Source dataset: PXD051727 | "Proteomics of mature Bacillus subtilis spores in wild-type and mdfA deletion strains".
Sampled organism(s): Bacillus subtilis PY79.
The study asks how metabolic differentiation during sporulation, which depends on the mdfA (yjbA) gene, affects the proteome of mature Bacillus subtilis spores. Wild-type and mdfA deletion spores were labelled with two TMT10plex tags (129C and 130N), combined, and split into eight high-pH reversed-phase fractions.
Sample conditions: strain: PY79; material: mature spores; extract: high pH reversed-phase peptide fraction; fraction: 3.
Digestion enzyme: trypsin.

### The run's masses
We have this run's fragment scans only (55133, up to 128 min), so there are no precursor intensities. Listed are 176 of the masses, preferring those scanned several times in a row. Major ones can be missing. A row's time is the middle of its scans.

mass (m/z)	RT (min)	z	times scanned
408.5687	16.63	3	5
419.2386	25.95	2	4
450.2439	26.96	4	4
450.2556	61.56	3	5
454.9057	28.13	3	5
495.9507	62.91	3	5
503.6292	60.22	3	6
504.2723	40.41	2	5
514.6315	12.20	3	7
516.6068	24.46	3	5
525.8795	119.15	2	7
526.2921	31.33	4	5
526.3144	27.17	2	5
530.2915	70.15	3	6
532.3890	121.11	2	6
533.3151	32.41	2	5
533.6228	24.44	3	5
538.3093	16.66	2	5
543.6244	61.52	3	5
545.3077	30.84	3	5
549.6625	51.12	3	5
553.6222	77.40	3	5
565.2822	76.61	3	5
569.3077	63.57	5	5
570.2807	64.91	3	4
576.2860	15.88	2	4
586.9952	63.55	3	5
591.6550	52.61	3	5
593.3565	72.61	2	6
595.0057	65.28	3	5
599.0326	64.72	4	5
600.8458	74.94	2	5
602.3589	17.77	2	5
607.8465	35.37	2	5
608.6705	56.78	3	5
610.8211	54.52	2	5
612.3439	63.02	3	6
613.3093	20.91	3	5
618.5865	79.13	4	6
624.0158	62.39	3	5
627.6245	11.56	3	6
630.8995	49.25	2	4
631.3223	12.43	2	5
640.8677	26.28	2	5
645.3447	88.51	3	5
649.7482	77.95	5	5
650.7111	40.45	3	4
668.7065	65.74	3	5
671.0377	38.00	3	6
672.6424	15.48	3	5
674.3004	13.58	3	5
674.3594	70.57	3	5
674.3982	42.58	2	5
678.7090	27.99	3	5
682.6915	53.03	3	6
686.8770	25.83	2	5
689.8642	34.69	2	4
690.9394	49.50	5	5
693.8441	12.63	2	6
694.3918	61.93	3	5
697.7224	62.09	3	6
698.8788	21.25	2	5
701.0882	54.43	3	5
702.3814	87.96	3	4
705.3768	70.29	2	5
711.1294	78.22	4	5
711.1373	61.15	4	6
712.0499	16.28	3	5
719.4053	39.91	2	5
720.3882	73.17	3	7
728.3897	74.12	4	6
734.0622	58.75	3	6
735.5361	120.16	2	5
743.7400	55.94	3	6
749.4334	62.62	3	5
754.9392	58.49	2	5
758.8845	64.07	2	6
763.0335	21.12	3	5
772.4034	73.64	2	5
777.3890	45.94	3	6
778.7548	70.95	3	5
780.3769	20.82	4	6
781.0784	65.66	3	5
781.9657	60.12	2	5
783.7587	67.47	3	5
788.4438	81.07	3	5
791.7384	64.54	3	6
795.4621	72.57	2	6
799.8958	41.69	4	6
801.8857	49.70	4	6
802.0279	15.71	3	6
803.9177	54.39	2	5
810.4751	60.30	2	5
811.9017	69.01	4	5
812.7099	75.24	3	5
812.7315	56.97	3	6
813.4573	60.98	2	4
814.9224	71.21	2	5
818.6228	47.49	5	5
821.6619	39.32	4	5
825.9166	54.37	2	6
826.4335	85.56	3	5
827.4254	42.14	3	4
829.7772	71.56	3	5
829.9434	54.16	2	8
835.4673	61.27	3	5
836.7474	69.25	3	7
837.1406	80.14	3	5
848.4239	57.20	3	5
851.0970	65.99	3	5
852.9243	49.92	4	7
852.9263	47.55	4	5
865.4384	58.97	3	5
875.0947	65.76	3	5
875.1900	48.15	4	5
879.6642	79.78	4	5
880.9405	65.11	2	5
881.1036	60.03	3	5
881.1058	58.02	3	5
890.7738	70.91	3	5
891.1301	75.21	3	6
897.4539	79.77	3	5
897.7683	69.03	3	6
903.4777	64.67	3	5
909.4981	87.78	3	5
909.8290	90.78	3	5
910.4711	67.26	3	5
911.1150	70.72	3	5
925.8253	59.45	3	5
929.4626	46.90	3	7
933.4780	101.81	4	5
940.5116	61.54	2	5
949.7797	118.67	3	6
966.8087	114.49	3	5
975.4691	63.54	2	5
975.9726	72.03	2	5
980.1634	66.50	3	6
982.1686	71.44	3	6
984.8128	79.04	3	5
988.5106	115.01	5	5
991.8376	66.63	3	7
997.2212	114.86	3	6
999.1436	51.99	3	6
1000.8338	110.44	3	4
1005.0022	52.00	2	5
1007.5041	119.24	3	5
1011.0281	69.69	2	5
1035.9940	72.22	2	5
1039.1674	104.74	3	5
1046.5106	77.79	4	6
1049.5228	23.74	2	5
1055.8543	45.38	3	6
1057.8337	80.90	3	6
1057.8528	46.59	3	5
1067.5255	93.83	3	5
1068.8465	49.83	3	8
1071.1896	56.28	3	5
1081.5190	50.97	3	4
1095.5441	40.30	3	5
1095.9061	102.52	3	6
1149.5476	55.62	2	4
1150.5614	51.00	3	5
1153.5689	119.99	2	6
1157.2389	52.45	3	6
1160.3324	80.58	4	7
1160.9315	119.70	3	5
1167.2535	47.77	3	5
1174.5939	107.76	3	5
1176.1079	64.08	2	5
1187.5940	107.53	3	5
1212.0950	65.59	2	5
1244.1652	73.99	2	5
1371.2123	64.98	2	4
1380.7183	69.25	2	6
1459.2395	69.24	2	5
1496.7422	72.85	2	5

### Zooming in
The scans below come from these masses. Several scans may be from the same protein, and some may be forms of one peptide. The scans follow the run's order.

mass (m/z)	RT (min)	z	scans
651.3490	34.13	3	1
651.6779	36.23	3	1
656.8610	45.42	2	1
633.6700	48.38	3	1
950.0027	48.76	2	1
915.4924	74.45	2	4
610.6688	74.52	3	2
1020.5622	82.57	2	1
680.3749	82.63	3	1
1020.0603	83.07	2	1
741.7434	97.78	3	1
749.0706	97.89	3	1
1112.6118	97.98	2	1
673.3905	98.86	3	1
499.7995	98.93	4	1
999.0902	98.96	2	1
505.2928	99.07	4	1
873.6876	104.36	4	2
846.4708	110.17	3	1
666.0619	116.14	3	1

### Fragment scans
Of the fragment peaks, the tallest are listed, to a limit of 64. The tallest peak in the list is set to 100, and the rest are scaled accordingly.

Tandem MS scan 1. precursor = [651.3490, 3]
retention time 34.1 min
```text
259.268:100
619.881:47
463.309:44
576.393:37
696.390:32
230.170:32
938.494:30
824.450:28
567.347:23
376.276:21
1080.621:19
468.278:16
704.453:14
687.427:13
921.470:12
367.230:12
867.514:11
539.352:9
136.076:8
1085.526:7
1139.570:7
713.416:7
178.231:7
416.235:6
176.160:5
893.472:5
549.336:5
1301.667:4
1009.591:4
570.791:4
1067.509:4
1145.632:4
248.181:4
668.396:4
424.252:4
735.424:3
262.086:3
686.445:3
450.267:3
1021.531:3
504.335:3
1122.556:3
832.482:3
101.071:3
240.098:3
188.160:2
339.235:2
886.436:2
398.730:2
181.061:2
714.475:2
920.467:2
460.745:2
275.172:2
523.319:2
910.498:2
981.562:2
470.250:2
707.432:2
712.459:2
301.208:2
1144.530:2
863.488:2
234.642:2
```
Marked peaks:
376.276	y1 +K[TMT6plex]
463.309	y2 +S
576.393	y3 +L
704.453	y4 +Q
867.514	y5 +Y
367.230	b1 +[TMT6plex]-H
468.278	b2 +T
234.642	b2++
567.347	b3 +V
696.390	b4 +E
824.450	b5 +Q
938.494	b6 +N
1085.526	b7 +M[Oxidation]
686.445	y4-H2O
687.427	y4-NH3
450.267	b2-H2O
549.336	b3-H2O
275.172	b3-H2O++
921.470	b6-NH3
460.745	b6-H2O++
1021.531	b7-CH4SO
1067.509	b7-H2O
339.235	a1
539.352	a3
668.396	a4
910.498	a6
262.086	internal-NM[Oxidation]
101.071	immonium Q
136.076	immonium Y
230.170	tag ion
Leading candidate: [TMT6plex]-HTVEQNM[Oxidation]YQLSK[TMT6plex]
Conf.: 99%
Competing matches: n/a
From: ATP-dependent 6-phosphofructokinase (pfkA, O34529)

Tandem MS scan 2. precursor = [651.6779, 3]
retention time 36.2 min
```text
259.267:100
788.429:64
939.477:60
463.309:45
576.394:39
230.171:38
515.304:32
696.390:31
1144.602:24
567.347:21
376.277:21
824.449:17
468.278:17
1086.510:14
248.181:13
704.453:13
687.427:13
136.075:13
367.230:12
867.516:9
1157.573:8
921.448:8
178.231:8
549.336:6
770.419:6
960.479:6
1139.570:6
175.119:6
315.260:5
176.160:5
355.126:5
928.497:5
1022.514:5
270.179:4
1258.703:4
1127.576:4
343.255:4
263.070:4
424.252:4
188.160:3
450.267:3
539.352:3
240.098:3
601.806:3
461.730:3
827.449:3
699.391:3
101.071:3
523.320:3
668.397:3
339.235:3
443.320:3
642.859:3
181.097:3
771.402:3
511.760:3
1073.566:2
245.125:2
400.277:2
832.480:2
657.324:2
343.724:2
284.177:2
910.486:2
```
Against scan 1, this peptide measures about 0.99 Da heavier. Recurring here: that scan's b3, b4, b5, y1, y2, y3, y4 and y5. Shifted by that mass: that scan's b6 to 939.477, b7 to 1086.510.
Marked peaks:
376.277	y1 +K[TMT6plex]
463.309	y2 +S
576.394	y3 +L
704.453	y4 +Q
867.516	y5 +Y
367.230	b1 +[TMT6plex]-H
468.278	b2 +T
567.347	b3 +V
284.177	b3++
696.390	b4 +E
824.449	b5 +Q
939.477	b6 +N[Deamidated]
1086.510	b7 +M[Oxidation]
687.427	y4-NH3
343.724	y4-H2O++
450.267	b2-H2O
549.336	b3-H2O
461.730	b6-NH3++
1022.514	b7-CH4SO
339.235	a1
539.352	a3
668.397	a4
263.070	internal-N[Deamidated]M[Oxidation]
101.071	immonium Q
136.075	immonium Y
230.171	tag ion
Leading candidate: [TMT6plex]-HTVEQN[Deamidated]M[Oxidation]YQLSK[TMT6plex]
Conf.: 99%
Competing matches: n/a
From: ATP-dependent 6-phosphofructokinase (pfkA, O34529)

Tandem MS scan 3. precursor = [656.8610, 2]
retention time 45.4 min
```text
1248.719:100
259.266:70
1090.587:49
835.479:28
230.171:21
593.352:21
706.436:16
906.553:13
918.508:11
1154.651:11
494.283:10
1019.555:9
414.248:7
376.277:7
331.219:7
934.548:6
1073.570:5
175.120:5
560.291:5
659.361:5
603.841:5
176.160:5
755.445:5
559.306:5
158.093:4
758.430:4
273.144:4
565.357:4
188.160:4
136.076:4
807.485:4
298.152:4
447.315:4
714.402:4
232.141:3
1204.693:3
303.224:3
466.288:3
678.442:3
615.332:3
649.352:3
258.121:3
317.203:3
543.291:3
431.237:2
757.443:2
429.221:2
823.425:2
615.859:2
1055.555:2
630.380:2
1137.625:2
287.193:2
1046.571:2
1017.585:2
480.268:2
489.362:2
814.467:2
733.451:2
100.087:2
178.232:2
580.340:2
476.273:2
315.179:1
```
Marked peaks:
175.120	y1 +R
232.141	y2 +G
331.219	b1 +[TMT6plex]-T
494.283	b2 +Y
593.352	b3 +V
706.436	b4 +I
835.479	b5 +E
934.548	b6 +V
158.093	y1-NH3
315.179	y3-CH4SO
414.248	y4-CH4SO
543.291	y5-CH4SO
755.445	y7-CH4SO
918.508	y8-CH4SO
476.273	b2-H2O
1017.585	b7-CH4SO
303.224	a1
466.288	a2
565.357	a3
678.442	a4
807.485	a5
906.553	a6
136.076	immonium Y
230.171	tag ion
Leading candidate: [TMT6plex]-TYVIEVM[Oxidation]GR
Conf.: 99%
Competing matches: n/a
From: ATP-dependent 6-phosphofructokinase (pfkA, O34529)

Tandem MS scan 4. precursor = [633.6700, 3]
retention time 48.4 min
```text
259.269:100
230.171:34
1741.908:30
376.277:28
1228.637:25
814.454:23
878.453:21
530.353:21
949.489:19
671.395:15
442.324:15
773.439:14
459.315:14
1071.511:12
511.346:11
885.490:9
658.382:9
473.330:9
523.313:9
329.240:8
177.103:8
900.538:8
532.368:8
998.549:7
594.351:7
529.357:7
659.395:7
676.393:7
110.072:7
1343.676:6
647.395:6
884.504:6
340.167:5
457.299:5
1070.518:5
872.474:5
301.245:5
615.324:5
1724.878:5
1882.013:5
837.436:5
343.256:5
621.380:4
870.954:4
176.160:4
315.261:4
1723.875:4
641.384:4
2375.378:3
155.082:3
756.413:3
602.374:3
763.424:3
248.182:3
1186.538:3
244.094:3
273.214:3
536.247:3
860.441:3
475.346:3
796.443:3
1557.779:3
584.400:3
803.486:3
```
Marked peaks:
376.277	y1 +K[TMT6plex]
523.313	y2 +M[Oxidation]
594.351	y3 +A
837.436	y5 +NE
329.240	b1 +[TMT6plex]-V
442.324	b2 +I
529.357	b3 +S
676.393	b4 +M[Oxidation]
763.424	b5 +S
878.453	b6 +D
949.489	b7 +A
459.315	y2-CH4SO
530.353	y3-CH4SO
659.395	y4-CH4SO
773.439	y5-CH4SO
511.346	b3-H2O
658.382	b4-H2O
814.454	b6-CH4SO
860.441	b6-H2O
885.490	b7-CH4SO
301.245	a1
230.171	tag ion
Leading candidate: [TMT6plex]-VISM[Oxidation]SDAINEAM[Oxidation]K[TMT6plex]
Conf.: 99%
Competing matches: n/a
From: Acetoin:2,6-dichlorophenolindophenol oxidoreductase subunit beta (acoB, O34591)

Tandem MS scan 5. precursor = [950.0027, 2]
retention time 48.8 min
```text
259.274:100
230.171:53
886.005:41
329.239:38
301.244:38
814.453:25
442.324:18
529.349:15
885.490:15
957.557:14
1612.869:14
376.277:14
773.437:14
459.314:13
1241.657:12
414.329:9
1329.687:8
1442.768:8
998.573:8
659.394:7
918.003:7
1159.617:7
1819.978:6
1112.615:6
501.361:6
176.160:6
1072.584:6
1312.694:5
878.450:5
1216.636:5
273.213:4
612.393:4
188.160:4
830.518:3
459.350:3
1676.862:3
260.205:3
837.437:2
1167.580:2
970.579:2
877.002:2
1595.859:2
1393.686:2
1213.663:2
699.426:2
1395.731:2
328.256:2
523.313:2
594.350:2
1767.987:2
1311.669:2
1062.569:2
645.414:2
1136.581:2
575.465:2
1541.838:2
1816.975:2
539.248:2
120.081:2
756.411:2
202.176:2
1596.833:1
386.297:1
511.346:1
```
Same neutral mass as scan 4, in a different charge state and at about the same time. Shared peaks include that scan's b1, b2, b6, y1, y2, y3 and y5.
Marked peaks:
376.277	y1 +K[TMT6plex]
523.313	y2 +M[Oxidation]
594.350	y3 +A
837.437	y5 +NE
1136.581	y8 +DAI
329.239	b1 +[TMT6plex]-V
442.324	b2 +I
878.450	b6
1062.569	b8 +AI
459.314	y2-CH4SO
659.394	y4-CH4SO
773.437	y5-CH4SO
957.557	y7-CH4SO
1072.584	y8-CH4SO
1159.617	y9-CH4SO
1393.686	y11-CH4SO
511.346	b3-H2O
612.393	b4-CH4SO
699.426	b5-CH4SO
814.453	b6-CH4SO
885.490	b7-CH4SO
998.573	b8-CH4SO
1112.615	b9-CH4SO
1241.657	b10-CH4SO
1312.694	b11-CH4SO
301.244	a1
414.329	a2
501.361	a3
918.003	parent-CH4SO++
230.171	tag ion
Leading candidate: [TMT6plex]-VISM[Oxidation]SDAINEAM[Oxidation]K[TMT6plex]
Conf.: 99%
Competing matches: n/a
From: Acetoin:2,6-dichlorophenolindophenol oxidoreductase subunit beta (acoB, O34591)

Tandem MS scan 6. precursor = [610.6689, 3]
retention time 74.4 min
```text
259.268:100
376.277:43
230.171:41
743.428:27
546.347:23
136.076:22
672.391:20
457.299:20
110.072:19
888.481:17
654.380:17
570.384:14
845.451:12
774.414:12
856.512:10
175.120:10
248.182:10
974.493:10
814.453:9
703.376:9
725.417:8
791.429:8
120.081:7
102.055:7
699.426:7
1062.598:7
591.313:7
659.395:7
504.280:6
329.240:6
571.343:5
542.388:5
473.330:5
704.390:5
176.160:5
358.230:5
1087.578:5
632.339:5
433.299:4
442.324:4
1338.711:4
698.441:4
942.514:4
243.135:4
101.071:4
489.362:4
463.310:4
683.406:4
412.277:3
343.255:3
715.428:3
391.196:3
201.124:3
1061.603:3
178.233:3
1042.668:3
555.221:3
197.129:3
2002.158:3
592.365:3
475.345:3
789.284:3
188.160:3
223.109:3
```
Marked peaks:
175.120	y1 +R
391.196	y3 +SE
504.280	y4 +L
632.339	y5 +Q
703.376	y6 +A
774.414	y7 +A
845.451	y8 +A
974.493	y9 +E
1087.578	y10 +L
358.230	b1 +[TMT6plex]-Q
457.299	b2 +V
571.343	b3 +N
672.391	b4 +T
743.428	b5 +A
856.512	b6 +L
654.380	b4-H2O
725.417	b5-H2O
715.428	a5
101.071	immonium Q
102.055	immonium E
230.171	tag ion
Leading candidate: [TMT6plex]-QVNTALEAAAQLSER
Conf.: 99%
Competing matches: n/a
From: Acetoin:2,6-dichlorophenolindophenol oxidoreductase subunit beta (acoB, O34591)

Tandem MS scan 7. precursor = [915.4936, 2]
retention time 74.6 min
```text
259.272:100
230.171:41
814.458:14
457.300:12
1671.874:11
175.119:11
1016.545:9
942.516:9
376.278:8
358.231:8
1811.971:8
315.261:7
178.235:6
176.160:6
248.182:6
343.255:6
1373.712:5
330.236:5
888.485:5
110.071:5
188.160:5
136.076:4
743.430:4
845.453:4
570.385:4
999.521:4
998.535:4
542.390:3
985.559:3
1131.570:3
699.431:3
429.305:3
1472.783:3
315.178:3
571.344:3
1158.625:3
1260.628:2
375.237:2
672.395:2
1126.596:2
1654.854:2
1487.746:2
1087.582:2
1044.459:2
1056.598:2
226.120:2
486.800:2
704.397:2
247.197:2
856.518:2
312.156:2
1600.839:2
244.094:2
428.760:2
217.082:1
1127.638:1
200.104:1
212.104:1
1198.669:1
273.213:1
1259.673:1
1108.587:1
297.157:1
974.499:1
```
Same neutral mass as scan 6, in a different charge state and at about the same time. Shared peaks include that scan's b3, b4, b5, b6, y1, y8, y9 and y10.
Marked peaks:
175.119	y1 +R
845.453	y8
974.499	y9 +E
1087.582	y10 +L
1158.625	y11 +A
1259.673	y12 +T
1373.712	y13 +N
1472.783	y14 +V
358.231	b1 +[TMT6plex]-Q
457.300	b2 +V
571.344	b3 +N
672.395	b4 +T
743.430	b5 +A
856.518	b6 +L
985.559	b7 +E
1056.598	b8 +A
1127.638	b9 +A
1198.669	b10 +A
330.236	a1
429.305	a2
230.171	tag ion
Leading candidate: [TMT6plex]-QVNTALEAAAQLSER
Conf.: 90%
Competing matches: n/a
From: Acetoin:2,6-dichlorophenolindophenol oxidoreductase subunit beta (acoB, O34591)
Probable second peptide in the scan: [TMT6plex]-LNIEDQPSLSELSR, charge 2, m/z 915.49; its peaks: y3 375.237, b3 570.385, b4 699.431, y6 704.397, b5 814.458, y8 888.485, b6 942.516, y9 1016.545, b8 1126.596, y10 1131.570, y13 1487.746

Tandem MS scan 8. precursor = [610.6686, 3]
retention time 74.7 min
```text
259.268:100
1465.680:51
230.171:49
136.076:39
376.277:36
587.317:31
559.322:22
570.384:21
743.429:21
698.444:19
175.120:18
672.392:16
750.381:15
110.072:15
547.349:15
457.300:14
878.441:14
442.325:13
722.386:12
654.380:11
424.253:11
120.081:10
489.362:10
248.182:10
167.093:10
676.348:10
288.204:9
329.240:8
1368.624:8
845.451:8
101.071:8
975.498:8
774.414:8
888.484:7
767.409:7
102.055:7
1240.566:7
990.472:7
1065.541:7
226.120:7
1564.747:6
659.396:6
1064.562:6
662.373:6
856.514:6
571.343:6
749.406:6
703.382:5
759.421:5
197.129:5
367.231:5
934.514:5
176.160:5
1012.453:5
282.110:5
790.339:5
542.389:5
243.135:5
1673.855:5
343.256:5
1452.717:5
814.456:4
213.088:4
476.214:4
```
The same precursor as scan 6 and at about the same time. Shared peaks include that scan's b3, b4, b5, b6, y1, y6, y7 and y8.
Marked peaks:
175.120	y1 +R
703.382	y6
774.414	y7 +A
845.451	y8 +A
457.300	b2 +[TMT6plex]-QV
571.343	b3 +N
672.392	b4 +T
743.429	b5 +A
856.514	b6 +L
654.380	b4-H2O
101.071	immonium Q
102.055	immonium E
230.171	tag ion
Leading candidate: [TMT6plex]-QVNTALEAAAQLSER
Conf.: 85%
Competing matches: [TMT6plex]-VQNTALEAAAQLSER - 5%
From: Acetoin:2,6-dichlorophenolindophenol oxidoreductase subunit beta (acoB, O34591)

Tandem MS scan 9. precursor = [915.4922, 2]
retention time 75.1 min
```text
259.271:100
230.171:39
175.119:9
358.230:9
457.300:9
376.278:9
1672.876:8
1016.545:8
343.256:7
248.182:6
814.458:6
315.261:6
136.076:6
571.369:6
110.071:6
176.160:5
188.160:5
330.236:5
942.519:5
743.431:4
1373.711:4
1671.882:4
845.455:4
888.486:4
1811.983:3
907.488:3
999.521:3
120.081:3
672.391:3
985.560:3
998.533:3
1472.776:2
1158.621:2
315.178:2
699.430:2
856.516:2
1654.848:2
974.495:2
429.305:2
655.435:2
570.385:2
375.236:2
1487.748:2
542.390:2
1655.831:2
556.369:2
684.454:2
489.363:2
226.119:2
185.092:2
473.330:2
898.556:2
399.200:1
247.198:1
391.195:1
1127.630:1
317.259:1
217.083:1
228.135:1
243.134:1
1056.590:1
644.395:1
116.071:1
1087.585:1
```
Same precursor as scan 7. Recurring here: scan 7's b9, y1, y8, y9, y10, y11, y13 and y14.
Marked peaks:
175.119	y1 +R
391.195	y3 +SE
845.455	y8
974.495	y9 +E
1087.585	y10 +L
1158.621	y11 +A
1373.711	y13 +NT
1472.776	y14 +V
358.230	b1 +[TMT6plex]-Q
457.300	b2 +V
672.391	b4 +NT
743.431	b5 +A
856.516	b6 +L
985.560	b7 +E
1056.590	b8 +A
1127.630	b9 +A
330.236	a1
429.305	a2
644.395	a4
230.171	tag ion
Leading candidate: [TMT6plex]-QVNTALEAAAQLSER
Conf.: 90%
Competing matches: n/a
From: Acetoin:2,6-dichlorophenolindophenol oxidoreductase subunit beta (acoB, O34591)

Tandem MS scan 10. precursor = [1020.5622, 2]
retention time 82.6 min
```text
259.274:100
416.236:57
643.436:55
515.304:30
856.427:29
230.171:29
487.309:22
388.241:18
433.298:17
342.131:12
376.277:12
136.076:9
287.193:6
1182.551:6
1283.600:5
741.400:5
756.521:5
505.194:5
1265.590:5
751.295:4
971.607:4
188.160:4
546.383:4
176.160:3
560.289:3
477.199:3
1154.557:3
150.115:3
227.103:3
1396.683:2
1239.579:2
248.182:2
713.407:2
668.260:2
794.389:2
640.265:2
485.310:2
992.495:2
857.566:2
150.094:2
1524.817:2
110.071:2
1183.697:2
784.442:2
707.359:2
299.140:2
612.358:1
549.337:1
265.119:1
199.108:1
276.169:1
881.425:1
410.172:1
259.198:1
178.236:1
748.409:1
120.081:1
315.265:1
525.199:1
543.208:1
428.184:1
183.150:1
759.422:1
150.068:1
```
Marked peaks:
376.277	y1 +K[TMT6plex]
433.298	y2 +G
546.383	y3 +L
643.436	y4 +P
756.521	y5 +I
857.566	y6 +T
1183.697	y8 +YY
1524.817	y11 +PED
287.193	b1 +[TMT6plex]-G
416.236	b2 +E
515.304	b3 +V
612.358	b4 +P
741.400	b5 +E
856.427	b6 +D
1182.551	b8 +YY
1283.600	b9 +T
1396.683	b10 +I
1265.590	b9-H2O
259.198	a1
388.241	a2
487.309	a3
713.407	a5
1154.557	a8
199.108	internal-PE-CO
227.103	internal-PE
265.119	internal-YT
342.131	internal-PED
410.172	internal-YYT-H2O
428.184	internal-YYT
505.194	internal-PEDY
543.208	internal-DYYT
668.260	internal-PEDYY
136.076	immonium Y
230.171	tag ion
Leading candidate: [TMT6plex]-GEVPEDYYTIPLGK[TMT6plex] picked at isotope +1
Conf.: 99%
Competing matches: n/a
From: Acetoin:2,6-dichlorophenolindophenol oxidoreductase subunit beta (acoB, O34591)

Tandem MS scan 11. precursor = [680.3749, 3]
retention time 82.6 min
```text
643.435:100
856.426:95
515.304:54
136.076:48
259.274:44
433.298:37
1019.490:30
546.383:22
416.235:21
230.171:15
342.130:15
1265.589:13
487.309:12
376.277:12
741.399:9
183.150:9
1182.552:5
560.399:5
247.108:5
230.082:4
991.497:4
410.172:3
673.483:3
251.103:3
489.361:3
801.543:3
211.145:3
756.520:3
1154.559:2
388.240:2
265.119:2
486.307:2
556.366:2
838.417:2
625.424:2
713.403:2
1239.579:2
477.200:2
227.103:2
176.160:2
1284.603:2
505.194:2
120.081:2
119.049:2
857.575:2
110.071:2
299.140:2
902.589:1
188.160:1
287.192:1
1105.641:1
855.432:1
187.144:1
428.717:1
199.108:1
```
Marked peaks:
376.277	y1 +K[TMT6plex]
433.298	y2 +G
546.383	y3 +L
643.435	y4 +P
756.520	y5 +I
857.575	y6 +T
287.192	b1 +[TMT6plex]-G
416.235	b2 +E
515.304	b3 +V
741.399	b5 +PE
856.426	b6 +D
1019.490	b7 +Y
1182.552	b8 +Y
625.424	y4-H2O
838.417	b6-H2O
1265.589	b9-H2O
388.240	a2
487.309	a3
713.403	a5
991.497	a7
1154.559	a8
183.150	internal-IP-CO
199.108	internal-PE-CO
211.145	internal-IP
227.103	internal-PE
247.108	internal-YT-H2O
265.119	internal-YT
342.130	internal-PED
505.194	internal-PEDY
136.076	immonium Y
230.171	tag ion
Leading candidate: [TMT6plex]-GEVPEDYYTIPLGK[TMT6plex]
Conf.: 99%
Competing matches: n/a
From: Acetoin:2,6-dichlorophenolindophenol oxidoreductase subunit beta (acoB, O34591)

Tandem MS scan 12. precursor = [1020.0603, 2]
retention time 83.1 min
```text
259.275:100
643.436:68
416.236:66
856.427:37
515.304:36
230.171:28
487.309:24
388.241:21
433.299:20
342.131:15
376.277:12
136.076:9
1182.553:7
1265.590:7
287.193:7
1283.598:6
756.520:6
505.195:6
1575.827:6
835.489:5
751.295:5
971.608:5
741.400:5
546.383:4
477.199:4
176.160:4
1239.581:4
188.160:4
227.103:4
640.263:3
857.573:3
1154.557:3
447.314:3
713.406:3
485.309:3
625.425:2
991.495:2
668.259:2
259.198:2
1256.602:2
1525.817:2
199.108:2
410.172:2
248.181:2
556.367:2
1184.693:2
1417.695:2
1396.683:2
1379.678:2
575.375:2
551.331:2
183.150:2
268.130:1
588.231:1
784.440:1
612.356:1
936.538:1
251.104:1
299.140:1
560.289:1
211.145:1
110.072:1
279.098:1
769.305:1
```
Same neutral mass as scan 11, in a different charge state and at about the same time. Recurring here: that scan's b6, b8, y1, y2, y3, y4, y5 and y6.
Marked peaks:
376.277	y1 +K[TMT6plex]
433.299	y2 +G
546.383	y3 +L
643.436	y4 +P
756.520	y5 +I
857.573	y6 +T
287.193	b1 +[TMT6plex]-G
416.236	b2 +E
515.304	b3 +V
612.356	b4 +P
741.400	b5 +E
856.427	b6 +D
1182.553	b8 +YY
1283.598	b9 +T
1396.683	b10 +I
625.425	y4-H2O
1265.590	b9-H2O
259.198	a1
388.241	a2
487.309	a3
713.406	a5
1154.557	a8
183.150	internal-IP-CO
199.108	internal-PE-CO
211.145	internal-IP
227.103	internal-PE
251.104	internal-DY-CO
279.098	internal-DY
342.131	internal-PED
505.195	internal-PEDY
668.259	internal-PEDYY
769.305	internal-PEDYYT
136.076	immonium Y
230.171	tag ion
Leading candidate: [TMT6plex]-GEVPEDYYTIPLGK[TMT6plex]
Conf.: 99%
Competing matches: n/a
From: Acetoin:2,6-dichlorophenolindophenol oxidoreductase subunit beta (acoB, O34591)

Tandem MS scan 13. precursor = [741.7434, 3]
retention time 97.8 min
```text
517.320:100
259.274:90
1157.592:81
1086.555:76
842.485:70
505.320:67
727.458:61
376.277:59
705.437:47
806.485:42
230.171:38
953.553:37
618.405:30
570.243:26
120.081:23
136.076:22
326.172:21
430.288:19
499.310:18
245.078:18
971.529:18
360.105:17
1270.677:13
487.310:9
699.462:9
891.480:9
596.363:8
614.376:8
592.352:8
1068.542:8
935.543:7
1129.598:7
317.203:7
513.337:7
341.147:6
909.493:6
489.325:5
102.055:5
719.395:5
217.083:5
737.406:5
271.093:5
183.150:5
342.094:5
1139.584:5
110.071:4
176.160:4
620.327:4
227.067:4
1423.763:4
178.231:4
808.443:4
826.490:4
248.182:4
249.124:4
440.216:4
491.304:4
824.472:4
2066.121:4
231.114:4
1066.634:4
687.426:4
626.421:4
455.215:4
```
Marked peaks:
376.277	y1 +K[TMT6plex]
505.320	y2 +E
618.405	y3 +L
705.437	y4 +S
806.485	y5 +T
953.553	y6 +F
1066.634	y7 +I
317.203	b1 +[TMT6plex]-S
430.288	b2 +L
517.320	b3 +S
614.376	b4 +P
727.458	b5 +L
842.485	b6 +D
971.529	b7 +E
1086.555	b8 +D
1157.592	b9 +A
1270.677	b10 +I
487.310	y2-H2O
687.426	y4-H2O
935.543	y6-H2O
499.310	b3-H2O
596.363	b4-H2O
824.472	b6-H2O
1068.542	b8-H2O
1139.584	b9-H2O
489.325	a3
699.462	a5
1129.598	a9
217.083	internal-DE-CO
227.067	internal-DE-H2O
231.114	internal-FT-H2O
245.078	internal-DE
249.124	internal-FT
326.172	internal-PLD
342.094	internal-DED-H2O
360.105	internal-DED
455.215	internal-PLDE
570.243	internal-PLDED
102.055	immonium E
120.081	immonium F
230.171	tag ion
Leading candidate: [TMT6plex]-SLSPLDEDAIFTSLEK[TMT6plex]
Conf.: 99%
Competing matches: n/a
From: Acetoin:2,6-dichlorophenolindophenol oxidoreductase subunit beta (acoB, O34591)

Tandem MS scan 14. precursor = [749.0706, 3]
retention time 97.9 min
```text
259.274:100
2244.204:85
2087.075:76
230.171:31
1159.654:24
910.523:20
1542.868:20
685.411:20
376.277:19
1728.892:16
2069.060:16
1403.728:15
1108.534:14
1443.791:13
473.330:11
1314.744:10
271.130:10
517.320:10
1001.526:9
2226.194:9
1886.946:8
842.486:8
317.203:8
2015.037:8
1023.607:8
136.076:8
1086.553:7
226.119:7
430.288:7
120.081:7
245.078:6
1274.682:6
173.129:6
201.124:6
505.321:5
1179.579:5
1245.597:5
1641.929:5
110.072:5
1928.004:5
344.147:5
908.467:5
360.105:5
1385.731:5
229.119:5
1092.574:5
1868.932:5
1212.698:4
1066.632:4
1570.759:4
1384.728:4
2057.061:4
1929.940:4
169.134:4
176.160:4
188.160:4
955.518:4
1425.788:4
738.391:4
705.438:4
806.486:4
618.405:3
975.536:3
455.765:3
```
Relative to scan 13, this peptide measures about 21.98 Da heavier. Shared peaks include scan 13's b3, b6, y1, y2, y3, y4, y5 and y7. Shifted by that mass: scan 13's b8 to 1108.534, b9 to 1179.579.
Marked peaks:
376.277	y1 +K[TMT6plex]
505.321	y2 +E
618.405	y3 +L
705.438	y4 +S
806.486	y5 +T
1066.632	y7 +IF
1274.682	y9 +D[Cation:Na]A
1403.728	y10 +E
1728.892	y13 +PLD
908.467	y14++ +S
317.203	b1 +[TMT6plex]-S
430.288	b2 +L
517.320	b3 +S
842.486	b6 +PLD
1108.534	b8 +ED[Cation:Na]
1179.579	b9 +A
120.081	immonium F
230.171	tag ion
Leading candidate: [TMT6plex]-SLSPLDEDAIFTSLEK[TMT6plex] plus a sodium ion in place of a proton (+21.982 Da), site not determined
Conf.: 90%
Competing matches: n/a
From: Acetoin:2,6-dichlorophenolindophenol oxidoreductase subunit beta (acoB, O34591)

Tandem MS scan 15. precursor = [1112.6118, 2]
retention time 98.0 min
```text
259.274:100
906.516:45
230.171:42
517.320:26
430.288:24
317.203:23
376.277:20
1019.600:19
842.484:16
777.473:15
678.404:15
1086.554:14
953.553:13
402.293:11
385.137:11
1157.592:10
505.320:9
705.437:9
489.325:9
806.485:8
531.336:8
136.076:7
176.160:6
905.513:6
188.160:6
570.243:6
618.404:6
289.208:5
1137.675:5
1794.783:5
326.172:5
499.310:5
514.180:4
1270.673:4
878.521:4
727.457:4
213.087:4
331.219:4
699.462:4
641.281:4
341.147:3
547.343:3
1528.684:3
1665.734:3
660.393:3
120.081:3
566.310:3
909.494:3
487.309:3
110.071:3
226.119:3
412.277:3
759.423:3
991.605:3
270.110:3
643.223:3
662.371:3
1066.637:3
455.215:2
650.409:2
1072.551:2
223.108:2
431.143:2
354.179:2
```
Marked peaks:
376.277	y1 +K[TMT6plex]
505.320	y2 +E
618.404	y3 +L
705.437	y4 +S
806.485	y5 +T
953.553	y6 +F
1066.637	y7 +I
1137.675	y8 +A
317.203	b1 +[TMT6plex]-S
430.288	b2 +L
517.320	b3 +S
727.457	b5 +PL
842.484	b6 +D
1086.554	b8 +ED
1157.592	b9 +A
1270.673	b10 +I
487.309	y2-H2O
412.277	b2-H2O
499.310	b3-H2O
289.208	a1
402.293	a2
489.325	a3
699.462	a5
326.172	internal-PLD
431.143	internal-DEDA
455.215	internal-PLDE
570.243	internal-PLDED
641.281	internal-PLDEDA
120.081	immonium F
230.171	tag ion
Leading candidate: [TMT6plex]-SLSPLDEDAIFTSLEK[TMT6plex] picked at isotope +1
Conf.: 99%
Competing matches: n/a
From: Acetoin:2,6-dichlorophenolindophenol oxidoreductase subunit beta (acoB, O34591)

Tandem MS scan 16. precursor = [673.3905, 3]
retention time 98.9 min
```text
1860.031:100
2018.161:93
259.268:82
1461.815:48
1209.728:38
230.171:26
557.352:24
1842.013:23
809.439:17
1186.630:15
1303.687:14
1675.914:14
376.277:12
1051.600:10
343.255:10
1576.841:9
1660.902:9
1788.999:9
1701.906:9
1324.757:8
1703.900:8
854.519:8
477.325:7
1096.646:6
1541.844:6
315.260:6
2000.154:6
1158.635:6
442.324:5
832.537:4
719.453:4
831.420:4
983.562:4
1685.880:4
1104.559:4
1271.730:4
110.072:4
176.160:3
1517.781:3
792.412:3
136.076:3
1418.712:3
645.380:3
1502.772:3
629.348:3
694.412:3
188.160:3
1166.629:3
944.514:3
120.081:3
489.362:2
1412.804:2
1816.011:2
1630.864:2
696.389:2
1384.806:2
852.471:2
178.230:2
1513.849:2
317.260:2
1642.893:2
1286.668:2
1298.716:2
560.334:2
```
Marked peaks:
376.277	y1 +K[TMT6plex]
477.325	y2 +T
719.453	y4 +LE
832.537	y5 +I
983.562	y6 +E[Cation:Na]
1096.646	y7 +I
1209.728	y8 +I
1324.757	y9 +D
1461.815	y10 +H
1576.841	y11 +D
1675.914	y12 +V
343.255	b1 +[TMT6plex]-L
442.324	b2 +V
557.352	b3 +D
694.412	b4 +H
809.439	b5 +D
1186.630	b8 +IIE[Cation:Na]
1412.804	b10 +IL
1541.844	b11 +E
1642.893	b12 +T
315.260	a1
1158.635	a8
1384.806	a10
1513.849	a11
2018.161	parent
110.072	immonium H
230.171	tag ion
Leading candidate: [TMT6plex]-LVDHDIIEILETK[TMT6plex] + a sodium ion in place of a proton (+21.982 Da) (site open)
Conf.: 90%
Competing matches: n/a
From: ATP-dependent 6-phosphofructokinase (pfkA, O34529)

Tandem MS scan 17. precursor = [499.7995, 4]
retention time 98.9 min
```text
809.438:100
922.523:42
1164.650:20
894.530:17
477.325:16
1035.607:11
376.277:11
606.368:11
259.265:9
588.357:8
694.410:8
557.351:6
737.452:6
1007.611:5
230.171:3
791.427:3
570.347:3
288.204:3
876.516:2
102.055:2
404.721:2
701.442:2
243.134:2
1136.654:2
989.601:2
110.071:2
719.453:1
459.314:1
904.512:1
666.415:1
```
Against scan 16, the neutral mass is about 21.98 Da lighter. Shared peaks include that scan's b3, b4, b5, y1, y2 and y4. Moved by the same mass: that scan's b8 to 1164.650.
Marked peaks:
376.277	y1 +K[TMT6plex]
477.325	y2 +T
606.368	y3 +E
719.453	y4 +L
557.351	b3 +[TMT6plex]-LVD
694.410	b4 +H
809.438	b5 +D
922.523	b6 +I
1035.607	b7 +I
1164.650	b8 +E
459.314	y2-H2O
588.357	y3-H2O
701.442	y4-H2O
791.427	b5-H2O
904.512	b6-H2O
666.415	a4
894.530	a6
1007.611	a7
1136.654	a8
243.134	internal-IE
102.055	immonium E
110.071	immonium H
230.171	tag ion
Leading candidate: [TMT6plex]-LVDHDIIEILETK[TMT6plex]
Conf.: 99%
Competing matches: n/a
From: ATP-dependent 6-phosphofructokinase (pfkA, O34529)

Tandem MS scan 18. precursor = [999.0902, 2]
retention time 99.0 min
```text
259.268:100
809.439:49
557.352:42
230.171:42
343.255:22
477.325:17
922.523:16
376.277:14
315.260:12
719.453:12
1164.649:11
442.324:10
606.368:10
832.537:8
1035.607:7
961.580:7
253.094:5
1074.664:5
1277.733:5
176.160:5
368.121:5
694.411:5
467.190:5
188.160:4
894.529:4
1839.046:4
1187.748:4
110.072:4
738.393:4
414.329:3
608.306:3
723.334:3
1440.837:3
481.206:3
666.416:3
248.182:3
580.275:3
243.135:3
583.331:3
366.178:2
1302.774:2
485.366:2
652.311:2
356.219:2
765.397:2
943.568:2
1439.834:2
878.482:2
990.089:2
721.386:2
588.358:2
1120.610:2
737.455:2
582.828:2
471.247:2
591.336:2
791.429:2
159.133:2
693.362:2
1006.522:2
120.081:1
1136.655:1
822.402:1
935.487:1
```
Marked peaks:
376.277	y1 +K[TMT6plex]
477.325	y2 +T
606.368	y3 +E
719.453	y4 +L
832.537	y5 +I
961.580	y6 +E
1074.664	y7 +I
1187.748	y8 +I
1302.774	y9 +D
1439.834	y10 +H
343.255	b1 +[TMT6plex]-L
442.324	b2 +V
557.352	b3 +D
694.411	b4 +H
809.439	b5 +D
922.523	b6 +I
1035.607	b7 +I
1164.649	b8 +E
582.828	b8++
1277.733	b9 +I
588.358	y3-H2O
943.568	y6-H2O
791.429	b5-H2O
315.260	a1
414.329	a2
666.416	a4
894.529	a6
1136.655	a8
990.089	parent-NH3++
243.135	internal-IE
253.094	internal-DH
356.219	internal-IIE
366.178	internal-HDI
368.121	internal-DHD
467.190	internal-VDHD
471.247	internal-DIIE
481.206	internal-DHDI
110.072	immonium H
230.171	tag ion
583.331	b8++ iso1
1440.837	y10 iso1
Leading candidate: [TMT6plex]-LVDHDIIEILETK[TMT6plex] picked at isotope +1
Conf.: 99%
Competing matches: n/a
From: ATP-dependent 6-phosphofructokinase (pfkA, O34529)

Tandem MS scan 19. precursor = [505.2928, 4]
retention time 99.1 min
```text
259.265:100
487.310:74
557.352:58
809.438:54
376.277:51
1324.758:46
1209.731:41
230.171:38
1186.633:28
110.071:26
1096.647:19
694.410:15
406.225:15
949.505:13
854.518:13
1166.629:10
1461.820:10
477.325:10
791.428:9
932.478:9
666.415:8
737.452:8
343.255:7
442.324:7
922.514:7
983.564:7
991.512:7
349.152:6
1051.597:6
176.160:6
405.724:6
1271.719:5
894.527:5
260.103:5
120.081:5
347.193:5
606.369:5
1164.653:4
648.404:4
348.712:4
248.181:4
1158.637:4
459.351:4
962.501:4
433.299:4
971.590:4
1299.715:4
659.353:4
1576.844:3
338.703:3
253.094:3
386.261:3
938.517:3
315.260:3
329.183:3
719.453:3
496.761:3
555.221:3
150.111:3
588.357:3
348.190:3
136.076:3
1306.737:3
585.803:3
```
The same neutral mass as scan 16, at another charge and at about the same time. Shared peaks include scan 16's y2, y4, y6, y7, y8, y9, y10 and y11.
Marked peaks:
376.277	y1 +K[TMT6plex]
477.325	y2 +T
606.369	y3 +E
719.453	y4 +L
983.564	y6 +E[Cation:Na]I
1096.647	y7 +I
1209.731	y8 +I
1324.758	y9 +D
1461.820	y10 +H
1576.844	y11 +D
343.255	b1 +[TMT6plex]-L
442.324	b2 +V
557.352	b3 +D
694.410	b4 +H
809.438	b5 +D
1186.633	b8 +IIE[Cation:Na]
1299.715	b9 +I
588.357	y3-H2O
1306.737	y9-H2O
338.703	b4-H2O++
791.428	b5-H2O
315.260	a1
666.415	a4
1158.637	a8
1271.719	a9
253.094	internal-DH
110.071	immonium H
230.171	tag ion
Leading candidate: [TMT6plex]-LVDHDIIEILETK[TMT6plex] with a sodium ion in place of a proton (+21.982 Da) (unlocalised)
Conf.: 90%
Competing matches: n/a
From: ATP-dependent 6-phosphofructokinase (pfkA, O34529)

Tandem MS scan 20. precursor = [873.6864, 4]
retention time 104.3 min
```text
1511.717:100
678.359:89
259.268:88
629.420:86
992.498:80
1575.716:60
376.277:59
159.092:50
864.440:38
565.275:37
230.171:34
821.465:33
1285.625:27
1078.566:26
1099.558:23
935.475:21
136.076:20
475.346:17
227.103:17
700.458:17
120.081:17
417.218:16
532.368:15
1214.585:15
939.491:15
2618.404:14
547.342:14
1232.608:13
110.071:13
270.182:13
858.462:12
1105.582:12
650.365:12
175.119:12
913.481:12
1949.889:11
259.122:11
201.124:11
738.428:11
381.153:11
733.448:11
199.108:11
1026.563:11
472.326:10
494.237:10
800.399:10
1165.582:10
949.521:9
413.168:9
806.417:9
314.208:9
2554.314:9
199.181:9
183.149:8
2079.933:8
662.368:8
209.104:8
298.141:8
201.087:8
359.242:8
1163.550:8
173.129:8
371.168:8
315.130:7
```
Marked peaks:
175.119	y1 +R
359.242	y3 +IA
472.326	y4 +I
738.428	y6 +HE
1163.550	y9 +YDM[Oxidation]
1575.716	y13
209.104	b2 +HA
381.153	b4 +GD
494.237	b5 +I
565.275	b6 +A
678.359	b7 +L
864.440	b8 +W
935.475	b9 +A
992.498	b10 +G
1105.582	b11 +L
821.465	y7-CH4SO
1099.558	y9-CH4SO
1214.585	y10-CH4SO
1285.625	y11-CH4SO
1511.717	y13-CH4SO
650.365	a7
298.141	internal-PEA
314.208	internal-SIL
315.130	internal-GGAE
413.168	internal-PEAD
110.071	immonium H
136.076	immonium Y
159.092	immonium W
Leading candidate: HAGDIALWAGLAGGAESILIPEADYDM[Oxidation]HEIIAR
Conf.: 90%
Competing matches: n/a
From: ATP-dependent 6-phosphofructokinase (pfkA, O34529)

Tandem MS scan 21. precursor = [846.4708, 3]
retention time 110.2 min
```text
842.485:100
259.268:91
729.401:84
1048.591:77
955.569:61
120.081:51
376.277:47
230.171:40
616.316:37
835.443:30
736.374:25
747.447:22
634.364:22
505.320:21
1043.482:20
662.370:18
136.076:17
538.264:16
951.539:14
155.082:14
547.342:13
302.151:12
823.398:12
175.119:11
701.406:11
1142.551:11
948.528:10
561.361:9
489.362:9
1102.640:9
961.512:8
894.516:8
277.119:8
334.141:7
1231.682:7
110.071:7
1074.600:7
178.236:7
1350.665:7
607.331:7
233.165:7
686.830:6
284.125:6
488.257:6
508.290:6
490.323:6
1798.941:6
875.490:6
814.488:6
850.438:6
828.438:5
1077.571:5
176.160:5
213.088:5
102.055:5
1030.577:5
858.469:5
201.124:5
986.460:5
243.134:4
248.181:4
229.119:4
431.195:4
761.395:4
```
Marked peaks:
376.277	y1 +K[TMT6plex]
505.320	y2 +E
634.364	y3 +E
747.447	y4 +L
894.516	y5 +F
951.539	y6 +G
1048.591	y7 +P
488.257	b2 +[TMT6plex]-EE
616.316	b3 +Q
729.401	b4 +I
842.485	b5 +I
955.569	b6 +L
1102.640	b7 +F
1231.682	b8 +E
1030.577	y7-H2O
701.406	a4
814.488	a5
155.082	internal-PG
243.134	internal-LE
277.119	internal-FE
302.151	internal-PGF
102.055	immonium E
120.081	immonium F
230.171	tag ion
Leading candidate: [TMT6plex]-EEQIILFESGIPGFLEEK[TMT6plex] picked at isotope +1
Conf.: 99%
Competing matches: n/a
From: Flagellar assembly factor FliW (fliW, P96503)

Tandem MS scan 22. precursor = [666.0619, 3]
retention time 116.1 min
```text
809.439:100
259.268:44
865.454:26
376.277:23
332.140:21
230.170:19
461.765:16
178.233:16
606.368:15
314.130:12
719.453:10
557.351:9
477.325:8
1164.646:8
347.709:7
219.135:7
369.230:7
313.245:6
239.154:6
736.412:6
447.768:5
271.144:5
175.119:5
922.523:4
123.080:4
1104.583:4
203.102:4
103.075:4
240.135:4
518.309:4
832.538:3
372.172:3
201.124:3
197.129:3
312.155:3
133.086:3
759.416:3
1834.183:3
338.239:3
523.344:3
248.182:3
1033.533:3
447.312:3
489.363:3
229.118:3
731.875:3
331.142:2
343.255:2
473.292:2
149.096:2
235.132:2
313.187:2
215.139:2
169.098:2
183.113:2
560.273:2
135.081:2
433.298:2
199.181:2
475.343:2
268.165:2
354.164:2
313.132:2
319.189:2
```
Same neutral mass as scan 17, in a different charge state, but 17 min later. Shared peaks include that scan's b3, b5, b6, b8, y1, y2, y3 and y4.
Marked peaks:
376.277	y1 +K[TMT6plex]
477.325	y2 +T
606.368	y3 +E
719.453	y4 +L
832.538	y5 +I
343.255	b1 +[TMT6plex]-L
557.351	b3 +VD
347.709	b4++ +H
809.439	b5 +D
922.523	b6 +I
461.765	b6++
518.309	b7++ +I
1164.646	b8 +E
201.124	internal-DI-CO
229.118	internal-DI
230.170	tag ion
Leading candidate: [TMT6plex]-LVDHDIIEILETK[TMT6plex]
Conf.: 99%
Competing matches: n/a
From: ATP-dependent 6-phosphofructokinase (pfkA, O34529)

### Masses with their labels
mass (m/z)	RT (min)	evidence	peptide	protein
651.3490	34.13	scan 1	[TMT6plex]-HTVEQNM[Oxidation]YQLSK[TMT6plex]	pfkA
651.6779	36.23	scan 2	[TMT6plex]-HTVEQN[Deamidated]M[Oxidation]YQLSK[TMT6plex]	pfkA
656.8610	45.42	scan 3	[TMT6plex]-TYVIEVM[Oxidation]GR	pfkA
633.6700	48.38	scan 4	[TMT6plex]-VISM[Oxidation]SDAINEAM[Oxidation]K[TMT6plex]	acoB
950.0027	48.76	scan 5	[TMT6plex]-VISM[Oxidation]SDAINEAM[Oxidation]K[TMT6plex]	acoB
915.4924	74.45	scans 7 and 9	[TMT6plex]-QVNTALEAAAQLSER	acoB
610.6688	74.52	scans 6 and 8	[TMT6plex]-QVNTALEAAAQLSER	acoB
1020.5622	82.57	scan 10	[TMT6plex]-GEVPEDYYTIPLGK[TMT6plex] picked at isotope +1	acoB
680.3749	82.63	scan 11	[TMT6plex]-GEVPEDYYTIPLGK[TMT6plex]	acoB
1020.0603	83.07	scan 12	[TMT6plex]-GEVPEDYYTIPLGK[TMT6plex]	acoB
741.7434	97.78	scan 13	[TMT6plex]-SLSPLDEDAIFTSLEK[TMT6plex]	acoB
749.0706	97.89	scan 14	[TMT6plex]-SLSPLDEDAIFTSLEK[TMT6plex] with a sodium ion in place of a proton (+21.982 Da) (unlocalised)	acoB
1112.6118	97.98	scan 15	[TMT6plex]-SLSPLDEDAIFTSLEK[TMT6plex] picked at isotope +1	acoB
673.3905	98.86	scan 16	[TMT6plex]-LVDHDIIEILETK[TMT6plex], carrying a sodium ion in place of a proton (+21.982 Da) at an undetermined site	pfkA
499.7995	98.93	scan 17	[TMT6plex]-LVDHDIIEILETK[TMT6plex]	pfkA
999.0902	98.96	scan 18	[TMT6plex]-LVDHDIIEILETK[TMT6plex] picked at isotope +1	pfkA
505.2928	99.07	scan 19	[TMT6plex]-LVDHDIIEILETK[TMT6plex] + a sodium ion in place of a proton (+21.982 Da) (site open)	pfkA
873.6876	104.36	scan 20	HAGDIALWAGLAGGAESILIPEADYDM[Oxidation]HEIIAR	pfkA
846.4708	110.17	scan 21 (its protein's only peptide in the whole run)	[TMT6plex]-EEQIILFESGIPGFLEEK[TMT6plex] picked at isotope +1	fliW (rests on one peptide)
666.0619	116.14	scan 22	[TMT6plex]-LVDHDIIEILETK[TMT6plex]	pfkA

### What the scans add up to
- Scans 1, 2, 3, 16, 17, 18, 19, 20 and 22: 4 peptides of ATP-dependent 6-phosphofructokinase (pfkA, O34529). These scans cover residues 163-204 and 291-315 of its 319 residues.
- Scans 4, 5, 6, 7, 8, 9, 10, 11, 12, 13, 14 and 15: 4 peptides of Acetoin:2,6-dichlorophenolindophenol oxidoreductase subunit beta (acoB, O34591). These scans cover residues 4-16, 194-207, 225-239 and 250-265 of its 342 residues.